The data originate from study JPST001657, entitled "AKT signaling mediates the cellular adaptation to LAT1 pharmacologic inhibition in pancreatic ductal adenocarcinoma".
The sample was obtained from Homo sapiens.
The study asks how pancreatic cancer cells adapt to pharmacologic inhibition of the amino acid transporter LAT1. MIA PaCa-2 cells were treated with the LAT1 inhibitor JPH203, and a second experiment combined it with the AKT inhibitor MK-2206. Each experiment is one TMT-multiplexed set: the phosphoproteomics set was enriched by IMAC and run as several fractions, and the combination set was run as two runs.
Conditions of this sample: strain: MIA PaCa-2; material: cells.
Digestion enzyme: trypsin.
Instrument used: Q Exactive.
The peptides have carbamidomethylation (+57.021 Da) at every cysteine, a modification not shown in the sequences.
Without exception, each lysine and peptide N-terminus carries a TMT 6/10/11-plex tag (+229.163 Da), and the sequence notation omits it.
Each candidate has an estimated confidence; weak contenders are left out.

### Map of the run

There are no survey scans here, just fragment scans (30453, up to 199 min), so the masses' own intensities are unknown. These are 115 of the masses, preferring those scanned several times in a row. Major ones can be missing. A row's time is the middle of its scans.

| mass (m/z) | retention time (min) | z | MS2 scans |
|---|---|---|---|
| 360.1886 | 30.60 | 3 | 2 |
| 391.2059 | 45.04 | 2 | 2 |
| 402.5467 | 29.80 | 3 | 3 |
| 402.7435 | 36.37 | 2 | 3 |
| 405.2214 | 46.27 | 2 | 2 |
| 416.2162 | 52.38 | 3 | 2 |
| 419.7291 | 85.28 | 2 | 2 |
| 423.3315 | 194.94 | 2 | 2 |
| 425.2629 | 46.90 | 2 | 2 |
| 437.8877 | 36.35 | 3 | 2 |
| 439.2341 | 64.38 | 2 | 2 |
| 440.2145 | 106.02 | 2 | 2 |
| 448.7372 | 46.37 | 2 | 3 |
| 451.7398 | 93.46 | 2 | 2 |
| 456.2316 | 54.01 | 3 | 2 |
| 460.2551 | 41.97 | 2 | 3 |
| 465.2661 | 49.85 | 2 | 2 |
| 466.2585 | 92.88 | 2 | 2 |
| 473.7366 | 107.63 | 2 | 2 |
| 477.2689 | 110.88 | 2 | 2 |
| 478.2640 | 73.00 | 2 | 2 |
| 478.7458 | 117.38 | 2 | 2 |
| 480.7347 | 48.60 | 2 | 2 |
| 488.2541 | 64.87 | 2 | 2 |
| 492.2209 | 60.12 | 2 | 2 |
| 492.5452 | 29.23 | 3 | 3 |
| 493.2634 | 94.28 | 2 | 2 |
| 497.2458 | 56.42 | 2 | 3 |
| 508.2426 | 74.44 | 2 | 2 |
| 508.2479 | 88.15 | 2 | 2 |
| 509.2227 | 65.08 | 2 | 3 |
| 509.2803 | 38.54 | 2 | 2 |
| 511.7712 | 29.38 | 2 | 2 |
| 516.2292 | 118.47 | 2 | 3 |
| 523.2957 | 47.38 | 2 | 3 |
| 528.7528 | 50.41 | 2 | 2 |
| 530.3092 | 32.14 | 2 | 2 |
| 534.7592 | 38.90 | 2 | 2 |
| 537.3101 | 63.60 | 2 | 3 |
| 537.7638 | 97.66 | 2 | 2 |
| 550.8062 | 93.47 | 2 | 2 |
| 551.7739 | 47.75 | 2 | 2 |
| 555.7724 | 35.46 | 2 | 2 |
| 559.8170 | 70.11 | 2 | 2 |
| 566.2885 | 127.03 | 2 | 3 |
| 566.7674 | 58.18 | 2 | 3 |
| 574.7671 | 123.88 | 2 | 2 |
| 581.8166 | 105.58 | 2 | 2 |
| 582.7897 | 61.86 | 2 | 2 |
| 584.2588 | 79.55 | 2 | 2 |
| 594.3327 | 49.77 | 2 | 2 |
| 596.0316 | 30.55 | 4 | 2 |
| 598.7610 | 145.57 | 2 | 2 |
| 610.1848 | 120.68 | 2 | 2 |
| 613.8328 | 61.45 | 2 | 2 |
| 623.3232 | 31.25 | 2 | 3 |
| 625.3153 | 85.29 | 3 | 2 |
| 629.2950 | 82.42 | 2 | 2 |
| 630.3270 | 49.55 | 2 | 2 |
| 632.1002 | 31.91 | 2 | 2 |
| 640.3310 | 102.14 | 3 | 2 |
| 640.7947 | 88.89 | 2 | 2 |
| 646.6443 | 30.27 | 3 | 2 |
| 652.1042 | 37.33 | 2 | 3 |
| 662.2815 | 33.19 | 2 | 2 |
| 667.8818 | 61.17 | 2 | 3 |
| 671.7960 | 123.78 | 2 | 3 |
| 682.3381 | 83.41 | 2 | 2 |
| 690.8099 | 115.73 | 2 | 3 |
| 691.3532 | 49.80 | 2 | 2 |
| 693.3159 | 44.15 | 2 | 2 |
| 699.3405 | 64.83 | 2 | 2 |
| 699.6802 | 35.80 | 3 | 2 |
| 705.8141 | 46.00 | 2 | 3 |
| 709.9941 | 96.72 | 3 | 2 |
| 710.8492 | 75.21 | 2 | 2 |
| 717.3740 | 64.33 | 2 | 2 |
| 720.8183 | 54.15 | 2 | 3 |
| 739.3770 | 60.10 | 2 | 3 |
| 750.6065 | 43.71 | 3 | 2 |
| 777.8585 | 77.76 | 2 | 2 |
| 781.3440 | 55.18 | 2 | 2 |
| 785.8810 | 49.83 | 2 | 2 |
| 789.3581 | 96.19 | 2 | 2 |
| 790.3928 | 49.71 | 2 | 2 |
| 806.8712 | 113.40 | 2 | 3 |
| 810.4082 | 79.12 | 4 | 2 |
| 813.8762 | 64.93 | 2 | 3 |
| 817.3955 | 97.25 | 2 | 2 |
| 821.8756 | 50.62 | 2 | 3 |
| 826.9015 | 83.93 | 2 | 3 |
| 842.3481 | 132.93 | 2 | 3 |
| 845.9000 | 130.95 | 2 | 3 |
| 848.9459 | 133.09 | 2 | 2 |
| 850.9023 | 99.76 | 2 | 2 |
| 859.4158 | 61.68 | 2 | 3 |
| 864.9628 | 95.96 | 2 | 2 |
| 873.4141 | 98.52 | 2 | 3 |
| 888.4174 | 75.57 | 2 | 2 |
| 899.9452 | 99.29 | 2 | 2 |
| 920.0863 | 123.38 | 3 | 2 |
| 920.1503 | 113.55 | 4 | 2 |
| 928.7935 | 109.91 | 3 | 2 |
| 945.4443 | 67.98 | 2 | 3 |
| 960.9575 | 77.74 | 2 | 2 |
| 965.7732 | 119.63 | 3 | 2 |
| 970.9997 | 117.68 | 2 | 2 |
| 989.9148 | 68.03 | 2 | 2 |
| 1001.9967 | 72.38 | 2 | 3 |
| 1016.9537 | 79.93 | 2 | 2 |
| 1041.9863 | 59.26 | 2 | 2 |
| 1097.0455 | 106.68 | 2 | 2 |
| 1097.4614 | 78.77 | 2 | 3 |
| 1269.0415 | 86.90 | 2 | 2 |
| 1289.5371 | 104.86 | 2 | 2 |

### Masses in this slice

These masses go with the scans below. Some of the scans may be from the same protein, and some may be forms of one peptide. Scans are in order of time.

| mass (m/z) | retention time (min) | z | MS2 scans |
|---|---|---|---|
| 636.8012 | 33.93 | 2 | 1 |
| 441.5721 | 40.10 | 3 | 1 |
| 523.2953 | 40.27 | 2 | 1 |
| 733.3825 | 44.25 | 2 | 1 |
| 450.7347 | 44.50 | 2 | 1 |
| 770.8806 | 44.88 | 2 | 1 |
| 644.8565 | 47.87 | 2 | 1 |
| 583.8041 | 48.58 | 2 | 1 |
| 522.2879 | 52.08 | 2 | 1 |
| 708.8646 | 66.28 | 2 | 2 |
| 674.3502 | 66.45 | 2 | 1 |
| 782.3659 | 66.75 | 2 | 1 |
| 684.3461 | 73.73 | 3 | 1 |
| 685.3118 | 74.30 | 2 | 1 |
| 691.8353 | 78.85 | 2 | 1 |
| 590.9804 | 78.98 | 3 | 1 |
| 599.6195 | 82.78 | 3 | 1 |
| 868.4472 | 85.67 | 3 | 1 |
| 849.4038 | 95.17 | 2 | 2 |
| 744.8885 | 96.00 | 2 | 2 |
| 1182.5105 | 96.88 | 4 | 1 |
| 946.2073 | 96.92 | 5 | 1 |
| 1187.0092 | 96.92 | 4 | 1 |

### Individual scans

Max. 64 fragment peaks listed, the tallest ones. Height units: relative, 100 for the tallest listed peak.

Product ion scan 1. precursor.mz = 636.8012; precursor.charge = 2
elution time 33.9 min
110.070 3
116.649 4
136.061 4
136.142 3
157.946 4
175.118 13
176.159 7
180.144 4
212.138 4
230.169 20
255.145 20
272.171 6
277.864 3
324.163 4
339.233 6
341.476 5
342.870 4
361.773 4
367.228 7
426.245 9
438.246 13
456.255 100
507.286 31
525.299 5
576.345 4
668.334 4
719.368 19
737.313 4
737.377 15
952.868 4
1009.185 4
Assignments:
110.070 immonium H
175.118 y1+
230.169 intact tag
255.145 y2-NH3+
272.171 y2+
339.233 a1+
367.228 b1+
438.246 y4-H2O+
456.255 y4+
507.286 b3-H3PO4+
668.334 y6+
719.368 b5-H3PO4+
Rank 1: HGT[Phospho]PDPSPR
Estimated confidence: 95%
Protein: BUD13 homolog (BUD13, Q9BRD0)

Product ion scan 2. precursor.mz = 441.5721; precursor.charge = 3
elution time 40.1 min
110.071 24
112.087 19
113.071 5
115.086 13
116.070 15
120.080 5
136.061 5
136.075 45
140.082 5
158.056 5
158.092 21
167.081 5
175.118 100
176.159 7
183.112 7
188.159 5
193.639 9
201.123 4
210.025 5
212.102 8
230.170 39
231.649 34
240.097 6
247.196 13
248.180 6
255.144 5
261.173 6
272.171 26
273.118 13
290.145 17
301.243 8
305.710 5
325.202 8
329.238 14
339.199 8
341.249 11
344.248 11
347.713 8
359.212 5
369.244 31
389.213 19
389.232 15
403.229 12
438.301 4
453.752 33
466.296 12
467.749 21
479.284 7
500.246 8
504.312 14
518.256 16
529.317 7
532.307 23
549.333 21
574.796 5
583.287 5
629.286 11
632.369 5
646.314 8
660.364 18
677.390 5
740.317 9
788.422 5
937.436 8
Assignments:
112.087 immonium R-NH3
136.075 immonium Y
158.092 y1-NH3+
175.118 y1+
193.639 b1++
230.170 intact tag
273.118 y2-NH3+
290.145 y2+
339.199 b3++
389.213 y3+
403.229 b4++
467.749 b5++
500.246 y4-H2O+
518.256 y4+
532.307 b2-NH3+
549.333 b2+
574.796 b7++
629.286 y5-NH3+
646.314 y5+
660.364 b3-NH3+
677.390 b3+
788.422 b4-NH3+
937.436 y7+
Rank 1: RYQQEVDR
Estimated confidence: 99%
Protein: Kinesin-1 heavy chain (KIF5B, P33176) (or a close relative)

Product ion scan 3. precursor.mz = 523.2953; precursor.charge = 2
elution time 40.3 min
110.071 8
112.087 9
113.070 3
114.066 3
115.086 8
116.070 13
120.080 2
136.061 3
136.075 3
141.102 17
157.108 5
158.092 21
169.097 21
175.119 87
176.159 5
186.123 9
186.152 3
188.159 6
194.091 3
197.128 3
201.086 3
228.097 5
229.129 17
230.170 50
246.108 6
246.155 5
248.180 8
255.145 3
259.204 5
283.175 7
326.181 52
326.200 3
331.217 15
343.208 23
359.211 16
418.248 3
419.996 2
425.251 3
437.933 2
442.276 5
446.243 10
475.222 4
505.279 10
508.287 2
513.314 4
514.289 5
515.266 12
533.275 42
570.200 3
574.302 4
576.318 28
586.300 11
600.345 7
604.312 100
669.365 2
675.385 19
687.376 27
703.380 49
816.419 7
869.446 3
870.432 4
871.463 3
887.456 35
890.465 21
Assignments:
112.087 immonium R-NH3
141.102 int. PA-CO
157.108 y1-H2O+
158.092 y1-NH3+
169.097 int. PA
175.119 y1+
197.128 int. VP
228.097 int. SSA-H2O
229.129 y2-NH3+
230.170 intact tag
246.108 int. SSA
246.155 y2+
326.181 y3-NH3+
331.217 a1+
343.208 y3+
359.211 b1+
418.248 a2+
425.251 y4-NH3+
442.276 y4+
446.243 b2+
505.279 a3+
513.314 y5+
514.289 parent-H2O++
515.266 b3-H2O+
533.275 b3+
576.318 a4+
586.300 b4-H2O+
600.345 y6+
604.312 b4+
669.365 y7-H2O+
675.385 a5+
687.376 y7+
703.380 b5+
871.463 b7+
Rank 1: ESSAVPAR
Estimated confidence: 99%
Protein: GRIP1-associated protein 1 (GRIPAP1, Q4V328)

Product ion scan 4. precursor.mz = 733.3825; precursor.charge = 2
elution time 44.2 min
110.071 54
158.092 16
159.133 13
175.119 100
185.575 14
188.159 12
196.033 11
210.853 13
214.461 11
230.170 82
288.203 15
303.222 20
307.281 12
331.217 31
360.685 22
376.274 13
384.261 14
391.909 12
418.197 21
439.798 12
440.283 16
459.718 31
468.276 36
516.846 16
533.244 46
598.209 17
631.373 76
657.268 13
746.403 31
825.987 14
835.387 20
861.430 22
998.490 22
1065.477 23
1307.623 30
Assignments:
110.071 immonium H
158.092 y1-NH3+
175.119 y1+
230.170 intact tag
288.203 y2+
303.222 a1+
331.217 b1+
384.261 y3-NH3+
418.197 b5++
440.283 a2+
459.718 b6-H2O++
468.276 b2+
533.244 b7++
631.373 y5+
746.403 y6+
835.387 b5+
861.430 y7+
998.490 y8+
1065.477 b7+
Rank 1: THHN[Deamidated]DTELIR
Estimated confidence: 99%
Protein: GMP synthase [glutamine-hydrolyzing] (GMPS, P49915)

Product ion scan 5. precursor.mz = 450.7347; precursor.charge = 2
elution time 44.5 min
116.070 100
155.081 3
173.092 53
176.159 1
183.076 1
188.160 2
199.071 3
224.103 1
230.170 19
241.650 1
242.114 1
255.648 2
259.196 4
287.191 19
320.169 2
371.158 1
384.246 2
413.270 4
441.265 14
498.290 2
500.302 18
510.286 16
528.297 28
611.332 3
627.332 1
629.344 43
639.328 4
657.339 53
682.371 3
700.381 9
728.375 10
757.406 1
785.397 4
Assignments:
116.070 y1+
155.081 y2-H2O+
173.092 y2+
224.103 int. PGS-H2O
230.170 intact tag
242.114 int. PGS
259.196 a1+
287.191 b1+
371.158 int. PGSE
384.246 b2+
413.270 a3+
441.265 b3+
500.302 a4+
510.286 b4-H2O+
528.297 b4+
629.344 a5+
639.328 b5-H2O+
657.339 b5+
700.381 a6+
728.375 b6+
757.406 a7+
785.397 b7+
Rank 1: GPGSEAGP
Estimated confidence: 99%
Protein: Catechol O-methyltransferase (COMT, P21964)

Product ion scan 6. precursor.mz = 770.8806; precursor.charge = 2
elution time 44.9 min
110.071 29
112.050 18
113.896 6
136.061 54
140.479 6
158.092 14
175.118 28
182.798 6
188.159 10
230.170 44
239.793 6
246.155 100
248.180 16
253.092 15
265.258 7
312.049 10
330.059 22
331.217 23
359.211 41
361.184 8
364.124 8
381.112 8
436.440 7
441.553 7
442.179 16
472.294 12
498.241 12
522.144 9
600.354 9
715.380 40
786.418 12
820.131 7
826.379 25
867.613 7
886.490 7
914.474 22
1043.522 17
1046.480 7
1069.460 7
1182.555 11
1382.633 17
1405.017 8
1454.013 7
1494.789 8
Assignments:
110.071 immonium H
158.092 y1-NH3+
175.118 y1+
230.170 intact tag
246.155 y2+
253.092 int. HD
331.217 a1+
359.211 b1+
361.184 y3+
472.294 b2+
498.241 y4+
600.354 b3+
715.380 b4+
786.418 b5+
826.379 y7+
914.474 b6+
1043.522 b7+
1069.460 y9+
1182.555 y10+
Rank 1: ELQDAQEHDAR
Estimated confidence: 99%
Protein: Tyrosine-protein phosphatase non-receptor type 23 (PTPN23, Q9H3S7)

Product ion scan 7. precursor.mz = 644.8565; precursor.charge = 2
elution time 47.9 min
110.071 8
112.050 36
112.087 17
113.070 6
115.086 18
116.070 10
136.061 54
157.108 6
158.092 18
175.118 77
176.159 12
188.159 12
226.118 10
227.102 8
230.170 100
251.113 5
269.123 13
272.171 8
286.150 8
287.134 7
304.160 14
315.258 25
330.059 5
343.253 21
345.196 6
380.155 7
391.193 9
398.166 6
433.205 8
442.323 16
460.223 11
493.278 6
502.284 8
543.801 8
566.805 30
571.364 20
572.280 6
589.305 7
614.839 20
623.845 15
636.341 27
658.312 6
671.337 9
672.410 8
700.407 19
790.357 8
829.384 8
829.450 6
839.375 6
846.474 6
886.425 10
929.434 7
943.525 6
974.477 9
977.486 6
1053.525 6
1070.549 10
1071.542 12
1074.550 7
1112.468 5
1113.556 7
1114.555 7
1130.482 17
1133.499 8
Assignments:
112.087 immonium R-NH3
157.108 y1-H2O+
158.092 y1-NH3+
175.118 y1+
230.170 intact tag
286.150 y2-H2O+
287.134 y2-NH3+
304.160 y2+
315.258 a1+
343.253 b1+
442.323 b2+
493.278 b6++
571.364 b3+
572.280 y4-NH3+
589.305 y4+
636.341 parent-NH3++
672.410 a4+
700.407 b4+
829.384 y6-H2O+
829.450 b5+
929.434 y7-NH3+
Rank 1: IVEEERER
Estimated confidence: 99%
Protein: Coiled-coil domain-containing protein 137 (CCDC137, Q6PK04)

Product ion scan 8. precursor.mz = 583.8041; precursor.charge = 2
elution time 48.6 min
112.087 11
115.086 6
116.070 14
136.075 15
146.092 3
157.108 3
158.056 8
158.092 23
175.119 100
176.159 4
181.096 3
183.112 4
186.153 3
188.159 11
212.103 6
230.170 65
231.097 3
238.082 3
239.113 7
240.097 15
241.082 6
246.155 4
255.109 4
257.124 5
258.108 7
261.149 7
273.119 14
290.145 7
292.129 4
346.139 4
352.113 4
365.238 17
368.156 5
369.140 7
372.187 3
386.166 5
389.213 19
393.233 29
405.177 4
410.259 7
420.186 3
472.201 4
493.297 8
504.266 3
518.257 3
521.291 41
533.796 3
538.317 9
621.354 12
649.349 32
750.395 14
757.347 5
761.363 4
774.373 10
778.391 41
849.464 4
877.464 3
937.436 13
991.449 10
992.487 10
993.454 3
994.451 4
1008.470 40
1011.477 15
Against scan 2, the neutral mass is about 156.10 Da lighter. The peaks in common include that scan's y1+, y2+, y3+ and y4+. Moved by the same mass: that scan's b2+ to 393.233 (b1+ here), b3+ to 521.291 (b2+ here).
Assignments:
112.087 immonium R-NH3
136.075 immonium Y
157.108 y1-H2O+
158.092 y1-NH3+
175.119 y1+
230.170 intact tag
240.097 int. QE-H2O
257.124 int. QQ
258.108 int. QE
273.119 y2-NH3+
290.145 y2+
365.238 a1+
368.156 int. QQE-H2O
372.187 y3-NH3+
386.166 int. QQE
389.213 y3+
393.233 b1+
472.201 int. QEVD
493.297 a2+
504.266 b2-NH3+
518.257 y4+
521.291 b2+
621.354 a3+
649.349 b3+
750.395 a4+
757.347 y6-NH3+
761.363 b4-NH3+
774.373 y6+
778.391 b4+
849.464 a5+
877.464 b5+
992.487 b6+
Rank 1: YQQEVDR
Estimated confidence: 99%
Protein: Kinesin-1 heavy chain (KIF5B, P33176) (or a close relative)

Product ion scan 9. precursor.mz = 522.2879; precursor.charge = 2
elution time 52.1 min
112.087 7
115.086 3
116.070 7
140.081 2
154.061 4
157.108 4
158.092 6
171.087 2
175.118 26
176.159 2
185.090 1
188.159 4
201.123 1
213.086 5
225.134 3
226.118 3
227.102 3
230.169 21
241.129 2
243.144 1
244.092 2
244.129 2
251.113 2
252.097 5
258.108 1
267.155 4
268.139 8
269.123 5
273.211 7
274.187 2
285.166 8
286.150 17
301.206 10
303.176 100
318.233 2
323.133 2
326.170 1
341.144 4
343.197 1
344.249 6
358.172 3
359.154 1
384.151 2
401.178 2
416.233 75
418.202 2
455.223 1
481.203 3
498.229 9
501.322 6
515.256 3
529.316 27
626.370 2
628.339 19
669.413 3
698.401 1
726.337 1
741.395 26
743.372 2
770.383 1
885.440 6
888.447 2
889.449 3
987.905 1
Assignments:
112.087 immonium R-NH3
157.108 y1-H2O+
158.092 y1-NH3+
175.118 y1+
185.090 int. PD-CO
213.086 int. PD
230.169 intact tag
244.092 int. DQ
273.211 a1+
285.166 y2-H2O+
286.150 y2-NH3+
301.206 b1+
303.176 y2+
326.170 int. DLP
341.144 int. PDQ
401.178 y3-NH3+
416.233 b2+
418.202 y3+
498.229 y4-NH3+
501.322 a3+
515.256 y4+
529.316 b3+
626.370 b4+
628.339 y5+
726.337 y6-NH3+
741.395 b5+
743.372 y6+
Rank 1: ADLPDQR
Estimated confidence: 99%
Protein: Ras-related protein Rab-27B (RAB27B, O00194)

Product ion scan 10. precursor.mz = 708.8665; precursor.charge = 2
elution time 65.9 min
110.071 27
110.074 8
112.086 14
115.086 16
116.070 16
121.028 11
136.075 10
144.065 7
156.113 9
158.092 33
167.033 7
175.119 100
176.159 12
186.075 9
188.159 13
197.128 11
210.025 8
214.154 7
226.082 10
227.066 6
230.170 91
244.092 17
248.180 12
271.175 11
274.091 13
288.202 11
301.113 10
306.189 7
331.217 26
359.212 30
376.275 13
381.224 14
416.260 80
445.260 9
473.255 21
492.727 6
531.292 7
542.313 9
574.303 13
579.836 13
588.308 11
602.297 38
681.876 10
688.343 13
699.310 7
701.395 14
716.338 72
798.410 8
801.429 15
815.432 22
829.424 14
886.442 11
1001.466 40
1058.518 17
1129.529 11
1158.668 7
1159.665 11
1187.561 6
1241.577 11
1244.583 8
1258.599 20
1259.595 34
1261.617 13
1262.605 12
Assignments:
112.086 immonium R-NH3
158.092 y1-NH3+
175.119 y1+
226.082 int. NE-H2O
230.170 intact tag
244.092 int. NE
271.175 y2-NH3+
288.202 y2+
301.113 int. GDQ
331.217 a1+
359.212 b1+
416.260 y3+
445.260 a2+
473.255 b2+
531.292 y4+
574.303 a3+
588.308 y5+
602.297 b3+
688.343 a4+
699.310 b4-NH3+
701.395 y6+
716.338 b4+
798.410 y7-NH3+
801.429 a5+
815.432 y7+
829.424 b5+
886.442 b6+
1001.466 b7+
1058.518 y9+
1129.529 b8+
Rank 1: ENENIGDQLR
Estimated confidence: 99%
Protein: Golgin subfamily B member 1 (GOLGB1, Q14789)

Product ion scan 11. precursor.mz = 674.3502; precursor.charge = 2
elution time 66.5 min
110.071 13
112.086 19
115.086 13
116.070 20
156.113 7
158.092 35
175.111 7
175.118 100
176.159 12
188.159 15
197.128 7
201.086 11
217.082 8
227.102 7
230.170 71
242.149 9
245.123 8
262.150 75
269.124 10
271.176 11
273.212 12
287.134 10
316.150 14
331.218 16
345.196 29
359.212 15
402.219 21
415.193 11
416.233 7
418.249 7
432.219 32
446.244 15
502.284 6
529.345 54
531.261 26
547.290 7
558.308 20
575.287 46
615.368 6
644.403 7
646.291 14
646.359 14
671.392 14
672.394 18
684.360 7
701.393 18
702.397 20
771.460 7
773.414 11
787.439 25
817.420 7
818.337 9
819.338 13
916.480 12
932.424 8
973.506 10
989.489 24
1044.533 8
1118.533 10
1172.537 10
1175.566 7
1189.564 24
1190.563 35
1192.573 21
Assignments:
112.086 immonium R-NH3
158.092 y1-NH3+
175.118 y1+
230.170 intact tag
287.134 y2-NH3+
316.150 int. SEV
331.218 a1+
359.212 b1+
415.193 y4-NH3+
418.249 a2+
432.219 y4+
446.244 b2+
547.290 a3+
575.287 b3+
773.414 y7+
787.439 b5+
916.480 b6+
973.506 b7+
989.489 y9+
1044.533 b8+
Rank 1: ESEVLEGAER
Estimated confidence: 99%
Protein: Golgin subfamily B member 1 (GOLGB1, Q14789)

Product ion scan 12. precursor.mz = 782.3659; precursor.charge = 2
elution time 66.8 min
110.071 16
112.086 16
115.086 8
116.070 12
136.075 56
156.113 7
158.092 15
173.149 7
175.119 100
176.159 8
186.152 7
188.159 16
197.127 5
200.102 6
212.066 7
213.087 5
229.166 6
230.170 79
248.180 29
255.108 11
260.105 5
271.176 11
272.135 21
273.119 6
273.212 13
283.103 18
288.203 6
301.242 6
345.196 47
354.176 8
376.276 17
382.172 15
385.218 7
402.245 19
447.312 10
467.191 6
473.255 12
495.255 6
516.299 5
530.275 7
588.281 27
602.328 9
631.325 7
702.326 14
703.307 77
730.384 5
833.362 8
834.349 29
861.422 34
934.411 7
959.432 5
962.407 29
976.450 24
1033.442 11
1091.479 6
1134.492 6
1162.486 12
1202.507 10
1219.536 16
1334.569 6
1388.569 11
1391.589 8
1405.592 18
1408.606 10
Assignments:
112.086 immonium R-NH3
158.092 y1-NH3+
175.119 y1+
200.102 int. QA
230.170 intact tag
260.105 int. MQ
272.135 y2-NH3+
345.196 b1+
385.218 y3-NH3+
402.245 y3+
473.255 b2+
588.281 b3+
602.328 y5+
703.307 b4+
730.384 y6+
834.349 b5+
861.422 y7+
934.411 a6+
959.432 y8-NH3+
962.407 b6+
976.450 y8+
1033.442 b7+
1091.479 y9+
1134.492 a8+
1162.486 b8+
1202.507 y10-NH3+
1219.536 y10+
Rank 1: DQDN[Deamidated]MQAELNR
Estimated confidence: 99%
Protein: Kinesin-1 heavy chain (KIF5B, P33176)

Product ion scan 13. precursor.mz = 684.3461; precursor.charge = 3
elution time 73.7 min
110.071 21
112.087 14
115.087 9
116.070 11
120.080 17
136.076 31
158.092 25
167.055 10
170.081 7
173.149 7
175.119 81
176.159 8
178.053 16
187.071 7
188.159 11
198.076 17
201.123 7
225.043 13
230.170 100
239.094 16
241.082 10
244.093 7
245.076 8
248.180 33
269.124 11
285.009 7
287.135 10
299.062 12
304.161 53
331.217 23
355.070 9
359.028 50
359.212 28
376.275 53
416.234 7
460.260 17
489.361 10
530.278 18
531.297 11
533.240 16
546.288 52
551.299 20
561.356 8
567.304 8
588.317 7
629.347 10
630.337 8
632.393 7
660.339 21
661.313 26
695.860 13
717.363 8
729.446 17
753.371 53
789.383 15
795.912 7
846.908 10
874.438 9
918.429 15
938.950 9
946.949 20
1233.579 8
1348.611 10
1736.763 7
Assignments:
112.087 immonium R-NH3
158.092 y1-NH3+
175.119 y1+
230.170 intact tag
287.135 y2-NH3+
304.161 y2+
331.217 a1+
359.212 b1+
460.260 b2+
531.297 b3+
546.288 y4+
567.304 y7++
588.317 int. KDD
660.339 b4+
661.313 y5+
695.860 b8++
717.363 int. EKDD
753.371 b9++
789.383 b5+
846.908 y12++
874.438 b11++
918.429 b6+
938.950 b12++
Rank 1: ETAEEEKDDLEER
Estimated confidence: 99%
Protein: Golgin subfamily B member 1 (GOLGB1, Q14789)

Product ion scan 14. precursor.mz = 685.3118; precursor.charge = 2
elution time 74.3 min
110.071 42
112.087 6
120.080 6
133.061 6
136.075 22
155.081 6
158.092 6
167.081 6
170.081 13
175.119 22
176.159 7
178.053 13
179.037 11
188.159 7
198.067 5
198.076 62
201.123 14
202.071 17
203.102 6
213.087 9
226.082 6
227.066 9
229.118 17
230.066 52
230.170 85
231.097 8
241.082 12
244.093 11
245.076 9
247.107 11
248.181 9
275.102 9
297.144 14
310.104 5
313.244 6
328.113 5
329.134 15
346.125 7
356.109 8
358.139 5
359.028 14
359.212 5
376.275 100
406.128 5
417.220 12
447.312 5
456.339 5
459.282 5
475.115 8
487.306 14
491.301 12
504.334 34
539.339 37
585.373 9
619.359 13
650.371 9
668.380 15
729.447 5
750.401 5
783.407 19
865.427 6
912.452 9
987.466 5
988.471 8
Assignments: -
Rank 1: unassigned

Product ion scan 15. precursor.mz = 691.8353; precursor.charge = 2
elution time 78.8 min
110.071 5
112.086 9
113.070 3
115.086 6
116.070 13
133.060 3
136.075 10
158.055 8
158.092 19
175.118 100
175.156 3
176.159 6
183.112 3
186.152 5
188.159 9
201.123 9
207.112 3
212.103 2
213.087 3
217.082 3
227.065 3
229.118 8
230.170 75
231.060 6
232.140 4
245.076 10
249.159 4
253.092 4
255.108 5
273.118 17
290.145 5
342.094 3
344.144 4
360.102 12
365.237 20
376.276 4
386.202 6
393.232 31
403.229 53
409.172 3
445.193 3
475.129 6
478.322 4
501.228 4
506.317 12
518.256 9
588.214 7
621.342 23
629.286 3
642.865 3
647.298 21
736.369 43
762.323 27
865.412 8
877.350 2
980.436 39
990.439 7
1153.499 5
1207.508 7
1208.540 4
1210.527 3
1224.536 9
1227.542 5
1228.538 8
Assignments:
112.086 immonium R-NH3
136.075 immonium Y
158.092 y1-NH3+
175.118 y1+
201.123 int. ID-CO
217.082 int. DE-CO
227.065 int. DE-H2O
229.118 int. ID
230.170 intact tag
231.060 int. DD
245.076 int. DE
273.118 y2-NH3+
290.145 y2+
342.094 int. DDE-H2O
344.144 int. IDD
360.102 int. DDE
365.237 a1+
386.202 y3-NH3+
393.232 b1+
403.229 y3+
475.129 int. DDED
478.322 a2+
501.228 y4-NH3+
506.317 b2+
518.256 y4+
621.342 b3+
629.286 y5-H2O+
647.298 y5+
736.369 b4+
762.323 y6+
865.412 b5+
877.350 y7+
980.436 b6+
990.439 y8+
1208.540 b8+
Rank 1: YIDDEDLDR
Estimated confidence: 99%
Protein: BUD13 homolog (BUD13, Q9BRD0)

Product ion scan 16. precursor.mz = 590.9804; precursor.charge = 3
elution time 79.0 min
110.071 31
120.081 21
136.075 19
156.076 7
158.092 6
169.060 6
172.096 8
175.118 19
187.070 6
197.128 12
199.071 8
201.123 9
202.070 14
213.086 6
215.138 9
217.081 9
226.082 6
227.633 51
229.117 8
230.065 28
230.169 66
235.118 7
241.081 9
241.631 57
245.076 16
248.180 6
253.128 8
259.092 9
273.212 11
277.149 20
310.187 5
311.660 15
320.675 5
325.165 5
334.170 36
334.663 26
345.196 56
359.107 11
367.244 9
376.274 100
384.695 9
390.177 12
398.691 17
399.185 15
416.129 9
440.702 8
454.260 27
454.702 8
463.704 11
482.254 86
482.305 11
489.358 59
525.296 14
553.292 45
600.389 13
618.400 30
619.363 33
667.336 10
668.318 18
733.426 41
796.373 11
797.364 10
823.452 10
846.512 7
Assignments:
110.071 immonium H
201.123 int. LD-CO
217.081 int. DE-CO
229.117 int. LD
230.169 intact tag
241.081 int. EE-H2O
241.631 b2++
245.076 int. DE
259.092 int. EE
277.149 b3++
325.165 b4-H2O++
334.170 b4++
345.196 b1+
376.274 y1+
390.177 b5-NH3++
398.691 b5++
454.260 a2+
454.702 b6-NH3++
482.254 b2+
489.358 y2+
525.296 a3+
553.292 b3+
600.389 y3-H2O+
618.400 y3+
667.336 b4+
733.426 y4+
796.373 b5+
846.512 y5+
Rank 1: DHANEELDELK
Estimated confidence: 99%
Protein: Golgin subfamily B member 1 (GOLGB1, Q14789)

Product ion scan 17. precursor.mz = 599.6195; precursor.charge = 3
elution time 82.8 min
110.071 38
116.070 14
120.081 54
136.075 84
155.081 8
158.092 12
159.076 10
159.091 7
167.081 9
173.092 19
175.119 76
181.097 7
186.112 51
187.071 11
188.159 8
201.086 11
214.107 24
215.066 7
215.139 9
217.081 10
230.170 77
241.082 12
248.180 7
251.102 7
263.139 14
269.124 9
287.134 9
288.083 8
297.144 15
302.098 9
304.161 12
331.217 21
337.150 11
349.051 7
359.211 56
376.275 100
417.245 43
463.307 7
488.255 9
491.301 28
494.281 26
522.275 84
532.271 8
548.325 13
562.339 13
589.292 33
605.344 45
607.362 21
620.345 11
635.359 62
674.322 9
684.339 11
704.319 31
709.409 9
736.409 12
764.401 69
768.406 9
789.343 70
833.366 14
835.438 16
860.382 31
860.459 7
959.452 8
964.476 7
Assignments:
136.075 immonium Y
158.092 y1-NH3+
173.092 int. EA-CO
175.119 y1+
201.086 int. EA
230.170 intact tag
287.134 y2-NH3+
288.083 int. N[Deamidated]GD
302.098 int. EN[Deamidated]G
304.161 y2+
331.217 a1+
359.211 b1+
417.245 y3+
494.281 a2+
522.275 b2+
532.271 y4+
589.292 y5+
607.362 a3+
635.359 b3+
704.319 y6+
736.409 a4+
764.401 b4+
833.366 y7+
835.438 b5+
964.476 b6+
Rank 1: EYLEAEEN[Deamidated]GDLER
Estimated confidence: 90%
Protein: Splicing factor ESS-2 homolog (ESS2, Q96DF8)

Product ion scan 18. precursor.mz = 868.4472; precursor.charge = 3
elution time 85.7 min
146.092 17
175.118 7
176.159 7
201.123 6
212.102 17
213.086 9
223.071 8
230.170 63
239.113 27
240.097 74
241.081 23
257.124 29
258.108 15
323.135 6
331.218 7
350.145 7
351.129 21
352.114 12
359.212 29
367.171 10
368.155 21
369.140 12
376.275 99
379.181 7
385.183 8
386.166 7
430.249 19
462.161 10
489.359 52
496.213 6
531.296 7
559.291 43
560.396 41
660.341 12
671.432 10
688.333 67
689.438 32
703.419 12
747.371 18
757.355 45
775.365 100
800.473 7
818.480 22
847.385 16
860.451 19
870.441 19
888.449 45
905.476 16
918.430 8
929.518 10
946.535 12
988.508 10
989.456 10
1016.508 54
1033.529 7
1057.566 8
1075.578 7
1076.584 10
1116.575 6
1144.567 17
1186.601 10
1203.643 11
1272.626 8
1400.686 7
Assignments:
201.123 int. SL
230.170 intact tag
240.097 int. QE-H2O
257.124 int. QQ
258.108 int. QE
331.218 a1+
359.212 b1+
368.155 int. QQE-H2O
376.275 y1+
385.183 int. QQQ
386.166 int. QQE
430.249 b2+
489.359 y2+
531.296 a3+
559.291 b3+
560.396 y3+
660.341 a4+
671.432 y4-H2O+
688.333 b4+
689.438 y4+
747.371 a5+
757.355 b5-H2O+
775.365 b5+
800.473 y5-H2O+
818.480 y5+
860.451 a6+
870.441 b6-H2O+
888.449 b6+
929.518 y6-NH3+
946.535 y6+
988.508 a7+
1016.508 b7+
1057.566 y7-H2O+
1075.578 y7+
1116.575 a8+
1144.567 b8+
1203.643 y8+
1272.626 b9+
1400.686 b10+
Rank 1: EAEESLQQQQQEQEEALK
Estimated confidence: 99%
Protein: GRIP1-associated protein 1 (GRIPAP1, Q4V328)

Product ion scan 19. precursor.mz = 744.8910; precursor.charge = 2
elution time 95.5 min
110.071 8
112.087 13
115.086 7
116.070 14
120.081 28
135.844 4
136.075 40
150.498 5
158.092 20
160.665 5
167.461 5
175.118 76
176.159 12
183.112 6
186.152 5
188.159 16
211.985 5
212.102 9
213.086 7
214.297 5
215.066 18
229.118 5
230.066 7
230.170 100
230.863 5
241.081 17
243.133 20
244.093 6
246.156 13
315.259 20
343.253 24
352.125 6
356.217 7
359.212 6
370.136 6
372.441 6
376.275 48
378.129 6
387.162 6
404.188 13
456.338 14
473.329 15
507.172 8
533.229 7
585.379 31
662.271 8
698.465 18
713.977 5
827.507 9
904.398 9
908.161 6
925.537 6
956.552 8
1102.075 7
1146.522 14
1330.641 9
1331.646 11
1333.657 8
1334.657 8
Assignments:
112.087 immonium R-NH3
158.092 y1-NH3+
175.118 y1+
230.170 intact tag
315.259 a1+
343.253 b1+
356.217 int. LEL
387.162 y3-NH3+
404.188 y3+
456.338 b2+
533.229 y4+
585.379 b3+
662.271 y5+
698.465 b4+
827.507 b5+
904.398 y7+
956.552 b6+
1146.522 y9+
Rank 1: ILELEEENDR
Estimated confidence: 99%
Protein: Golgin subfamily B member 1 (GOLGB1, Q14789)

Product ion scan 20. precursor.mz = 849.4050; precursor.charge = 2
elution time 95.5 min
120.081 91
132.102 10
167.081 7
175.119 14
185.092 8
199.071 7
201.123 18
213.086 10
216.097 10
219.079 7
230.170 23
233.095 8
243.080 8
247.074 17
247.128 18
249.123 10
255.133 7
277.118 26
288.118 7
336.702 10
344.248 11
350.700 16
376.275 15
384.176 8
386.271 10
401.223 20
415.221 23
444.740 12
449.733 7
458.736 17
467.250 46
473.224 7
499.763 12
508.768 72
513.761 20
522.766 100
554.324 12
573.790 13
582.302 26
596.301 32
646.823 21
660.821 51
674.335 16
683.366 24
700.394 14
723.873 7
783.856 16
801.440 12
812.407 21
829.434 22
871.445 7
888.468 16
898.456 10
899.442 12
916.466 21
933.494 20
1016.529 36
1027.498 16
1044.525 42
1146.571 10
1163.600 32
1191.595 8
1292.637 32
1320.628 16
Assignments:
120.081 immonium F
132.102 y1+
216.097 int. SQ
219.079 int. MD-CO
230.170 intact tag
247.074 int. MD
247.128 y2+
249.123 int. FE-CO
277.118 int. FE
386.271 b1+
415.221 b6++
449.733 b7-H2O++
458.736 b7++
513.761 b8-H2O++
522.766 b8++
554.324 b4-NH3+
596.301 b9++
660.821 b10++
683.366 b5-NH3+
700.394 b5+
783.856 b12++
801.440 a6+
812.407 b6-NH3+
829.434 b6+
888.468 a7+
898.456 b7-H2O+
899.442 b7-NH3+
916.466 b7+
1016.529 a8+
1027.498 b8-NH3+
1044.525 b8+
1163.600 a9+
1191.595 b9+
1292.637 a10+
1320.628 b10+
Rank 1: RAGGEESQFEMDI
Estimated confidence: 99%
Protein: Eukaryotic translation initiation factor 4E-binding protein 1 (EIF4EBP1, Q13541)

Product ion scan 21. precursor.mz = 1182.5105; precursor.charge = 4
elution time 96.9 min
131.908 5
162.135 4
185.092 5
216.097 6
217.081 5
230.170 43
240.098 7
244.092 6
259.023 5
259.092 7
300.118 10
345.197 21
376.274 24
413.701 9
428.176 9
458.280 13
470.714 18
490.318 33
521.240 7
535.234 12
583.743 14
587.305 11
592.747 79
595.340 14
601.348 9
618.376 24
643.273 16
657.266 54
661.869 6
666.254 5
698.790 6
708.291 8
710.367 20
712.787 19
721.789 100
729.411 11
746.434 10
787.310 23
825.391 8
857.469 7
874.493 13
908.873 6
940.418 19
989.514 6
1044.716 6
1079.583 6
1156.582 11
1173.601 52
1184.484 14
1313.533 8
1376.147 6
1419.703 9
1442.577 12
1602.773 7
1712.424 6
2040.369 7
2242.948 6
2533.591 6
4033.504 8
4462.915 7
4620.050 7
Assignments:
185.092 int. PS
216.097 int. NT
217.081 int. ES
230.170 intact tag
244.092 int. DQ
259.092 int. EE
300.118 int. PSD
345.197 b1+
376.274 y1+
428.176 int. PSDQ
458.280 b2+
470.714 b6++
490.318 y2+
535.234 b7++
583.743 b8-H2O++
587.305 y8++
592.747 b8++
595.340 b3+
601.348 y3-NH3+
618.376 y3+
657.266 b9++
710.367 b4+
712.787 b10-H2O++
721.789 b10++
729.411 y4-NH3+
746.434 y4+
787.310 b11++
825.391 b5+
857.469 y5-NH3+
874.493 y5+
940.418 b6+
989.514 y6+
1156.582 y8-NH3+
1173.601 y8+
1184.484 b8+
1313.533 b9+
1442.577 b10+
Rank 1: DLHDDDEDEEMLETADGESMNTEESNQGSTPSDQQQNK
Estimated confidence: 90%
Protein: Protein phosphatase inhibitor 2 family member B (PPP1R2B, Q6NXS1) (or a close relative)

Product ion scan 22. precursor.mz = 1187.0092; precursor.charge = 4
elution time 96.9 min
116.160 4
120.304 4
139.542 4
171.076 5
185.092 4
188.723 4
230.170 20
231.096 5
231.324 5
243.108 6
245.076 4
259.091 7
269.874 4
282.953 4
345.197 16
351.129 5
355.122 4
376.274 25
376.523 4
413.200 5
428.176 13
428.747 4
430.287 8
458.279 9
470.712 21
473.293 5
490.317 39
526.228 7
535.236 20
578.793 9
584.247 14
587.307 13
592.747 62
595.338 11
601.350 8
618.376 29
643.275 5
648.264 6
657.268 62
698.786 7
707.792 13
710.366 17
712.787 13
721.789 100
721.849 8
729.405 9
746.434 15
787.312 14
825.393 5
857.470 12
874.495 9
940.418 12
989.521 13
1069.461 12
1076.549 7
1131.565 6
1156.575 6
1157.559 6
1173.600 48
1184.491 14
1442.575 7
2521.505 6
Assignments:
185.092 int. PS
230.170 intact tag
231.096 int. ET
243.108 int. NQ
245.076 int. DE
259.091 int. EE
345.197 b1+
376.274 y1+
413.200 b5++
428.176 int. PSDQ
430.287 a2+
458.279 b2+
470.712 b6++
473.293 y2-NH3+
490.317 y2+
526.228 b7-H2O++
535.236 b7++
578.793 y8-NH3++
587.307 y8++
592.747 b8++
595.338 b3+
601.350 y3-NH3+
618.376 y3+
648.264 b9-H2O++
657.268 b9++
710.366 b4+
712.787 b10-H2O++
721.789 b10++
729.405 y4-NH3+
746.434 y4+
787.312 b11++
825.393 b5+
857.470 y5-NH3+
874.495 y5+
940.418 b6+
989.521 y6+
1069.461 b7+
1076.549 y7+
1156.575 y8-NH3+
1173.600 y8+
1184.491 b8+
1442.575 b10+
Rank 1: DLHDDDEDEEMLETADGESM[Oxidation]NTEESNQGSTPSDQQQNK selected as M+2
Estimated confidence: 90%
Protein: Protein phosphatase inhibitor 2 family member B (PPP1R2B, Q6NXS1) (or a close relative)

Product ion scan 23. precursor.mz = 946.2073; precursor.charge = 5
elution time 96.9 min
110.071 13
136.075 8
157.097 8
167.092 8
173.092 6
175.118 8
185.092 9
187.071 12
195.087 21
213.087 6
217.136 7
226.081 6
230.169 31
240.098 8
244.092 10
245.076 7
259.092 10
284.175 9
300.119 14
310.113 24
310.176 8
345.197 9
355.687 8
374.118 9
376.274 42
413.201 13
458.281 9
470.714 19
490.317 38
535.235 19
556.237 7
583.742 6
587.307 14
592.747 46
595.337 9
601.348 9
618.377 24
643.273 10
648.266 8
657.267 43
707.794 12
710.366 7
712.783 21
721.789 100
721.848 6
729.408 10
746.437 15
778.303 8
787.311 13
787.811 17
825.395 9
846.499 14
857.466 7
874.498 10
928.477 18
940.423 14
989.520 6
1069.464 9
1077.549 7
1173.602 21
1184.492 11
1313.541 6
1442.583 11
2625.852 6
The same neutral mass as scan 21, in a different charge state and at about the same time. The peaks in common include scan 21's y1+, y2+, y3+, y4+, y5+, y6+, y8+ and y8++.
Assignments:
110.071 immonium H
157.097 int. PS-CO
173.092 int. TA
185.092 int. PS
187.071 int. AD
230.169 intact tag
244.092 int. DQ
245.076 int. DE
259.092 int. EE
300.119 int. PSD
345.197 b1+
355.687 b4++
374.118 int. EDE
376.274 y1+
413.201 b5++
458.281 b2+
470.714 b6++
490.317 y2+
535.235 b7++
556.237 int. PSDQQ
583.742 b8-H2O++
587.307 y8++
592.747 b8++
595.337 b3+
601.348 y3-NH3+
618.377 y3+
648.266 b9-H2O++
657.267 b9++
710.366 b4+
712.783 b10-H2O++
721.789 b10++
729.408 y4-NH3+
746.437 y4+
778.303 b11-H2O++
787.311 b11++
787.811 b11++ M+1
825.395 b5+
857.466 y5-NH3+
874.498 y5+
940.423 b6+
989.520 y6+
1069.464 b7+
1173.602 y8+
1184.492 b8+
1313.541 b9+
1442.583 b10+
Rank 1: DLHDDDEDEEMLETADGESMNTEESNQGSTPSDQQQNK
Estimated confidence: 90%
Protein: Protein phosphatase inhibitor 2 family member B (PPP1R2B, Q6NXS1) (or a close relative)

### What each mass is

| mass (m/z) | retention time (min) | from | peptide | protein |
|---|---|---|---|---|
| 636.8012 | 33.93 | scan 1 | HGT[Phospho]PDPSPR | BUD13 |
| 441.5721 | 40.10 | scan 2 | RYQQEVDR | KIF5B (or a close relative) |
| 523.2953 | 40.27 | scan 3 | ESSAVPAR | GRIPAP1 |
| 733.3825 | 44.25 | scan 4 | THHN[Deamidated]DTELIR | GMPS |
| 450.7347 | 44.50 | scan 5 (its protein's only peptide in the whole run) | GPGSEAGP | COMT (rests on one peptide) |
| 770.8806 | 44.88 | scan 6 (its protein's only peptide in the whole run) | ELQDAQEHDAR | PTPN23 (rests on one peptide) |
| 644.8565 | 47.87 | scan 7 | IVEEERER | CCDC137 |
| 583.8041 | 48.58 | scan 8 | YQQEVDR | KIF5B (or a close relative) |
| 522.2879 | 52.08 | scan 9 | ADLPDQR | RAB27B |
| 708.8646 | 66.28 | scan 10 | ENENIGDQLR | GOLGB1 |
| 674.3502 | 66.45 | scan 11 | ESEVLEGAER | GOLGB1 |
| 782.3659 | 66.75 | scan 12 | DQDN[Deamidated]MQAELNR | KIF5B |
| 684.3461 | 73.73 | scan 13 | ETAEEEKDDLEER | GOLGB1 |
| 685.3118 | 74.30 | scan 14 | unassigned | - |
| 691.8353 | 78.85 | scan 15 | YIDDEDLDR | BUD13 |
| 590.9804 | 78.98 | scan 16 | DHANEELDELK | GOLGB1 |
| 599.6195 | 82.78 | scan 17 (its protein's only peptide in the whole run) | EYLEAEEN[Deamidated]GDLER | ESS2 (rests on one peptide) |
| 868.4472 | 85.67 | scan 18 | EAEESLQQQQQEQEEALK | GRIPAP1 |
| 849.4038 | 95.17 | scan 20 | RAGGEESQFEMDI | EIF4EBP1 |
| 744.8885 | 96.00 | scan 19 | ILELEEENDR | GOLGB1 |
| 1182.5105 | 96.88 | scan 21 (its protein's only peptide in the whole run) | DLHDDDEDEEMLETADGESMNTEESNQGSTPSDQQQNK | PPP1R2B (or a close relative) (rests on one peptide) |
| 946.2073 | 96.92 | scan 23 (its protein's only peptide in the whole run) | DLHDDDEDEEMLETADGESMNTEESNQGSTPSDQQQNK | PPP1R2B (or a close relative) (rests on one peptide) |
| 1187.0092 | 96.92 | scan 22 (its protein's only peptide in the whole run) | DLHDDDEDEEMLETADGESM[Oxidation]NTEESNQGSTPSDQQQNK selected as M+2 | PPP1R2B (or a close relative) (rests on one peptide) |

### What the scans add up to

- Scans 1 and 15: 2 peptides of BUD13 homolog (BUD13, Q9BRD0). These scans cover residues 133-141 and 525-533 of its 619 residues.
- Scans 2, 8 and 12: 3 peptides of Kinesin-1 heavy chain (KIF5B, P33176). These scans cover residues 466-476 and 894-901 of its 963 residues. 2 of the peptides could also come from a close relative.
- Scans 3 and 18: 2 peptides of GRIP1-associated protein 1 (GRIPAP1, Q4V328). These scans cover residues 531-548 and 680-687 of its 841 residues.
- Scans 10, 11, 13, 16 and 19: 5 peptides of Golgin subfamily B member 1 (GOLGB1, Q14789). These scans cover residues 844-853, 1225-1234, 1689-1698, 1913-1925 and 2748-2758 of its 3259 residues.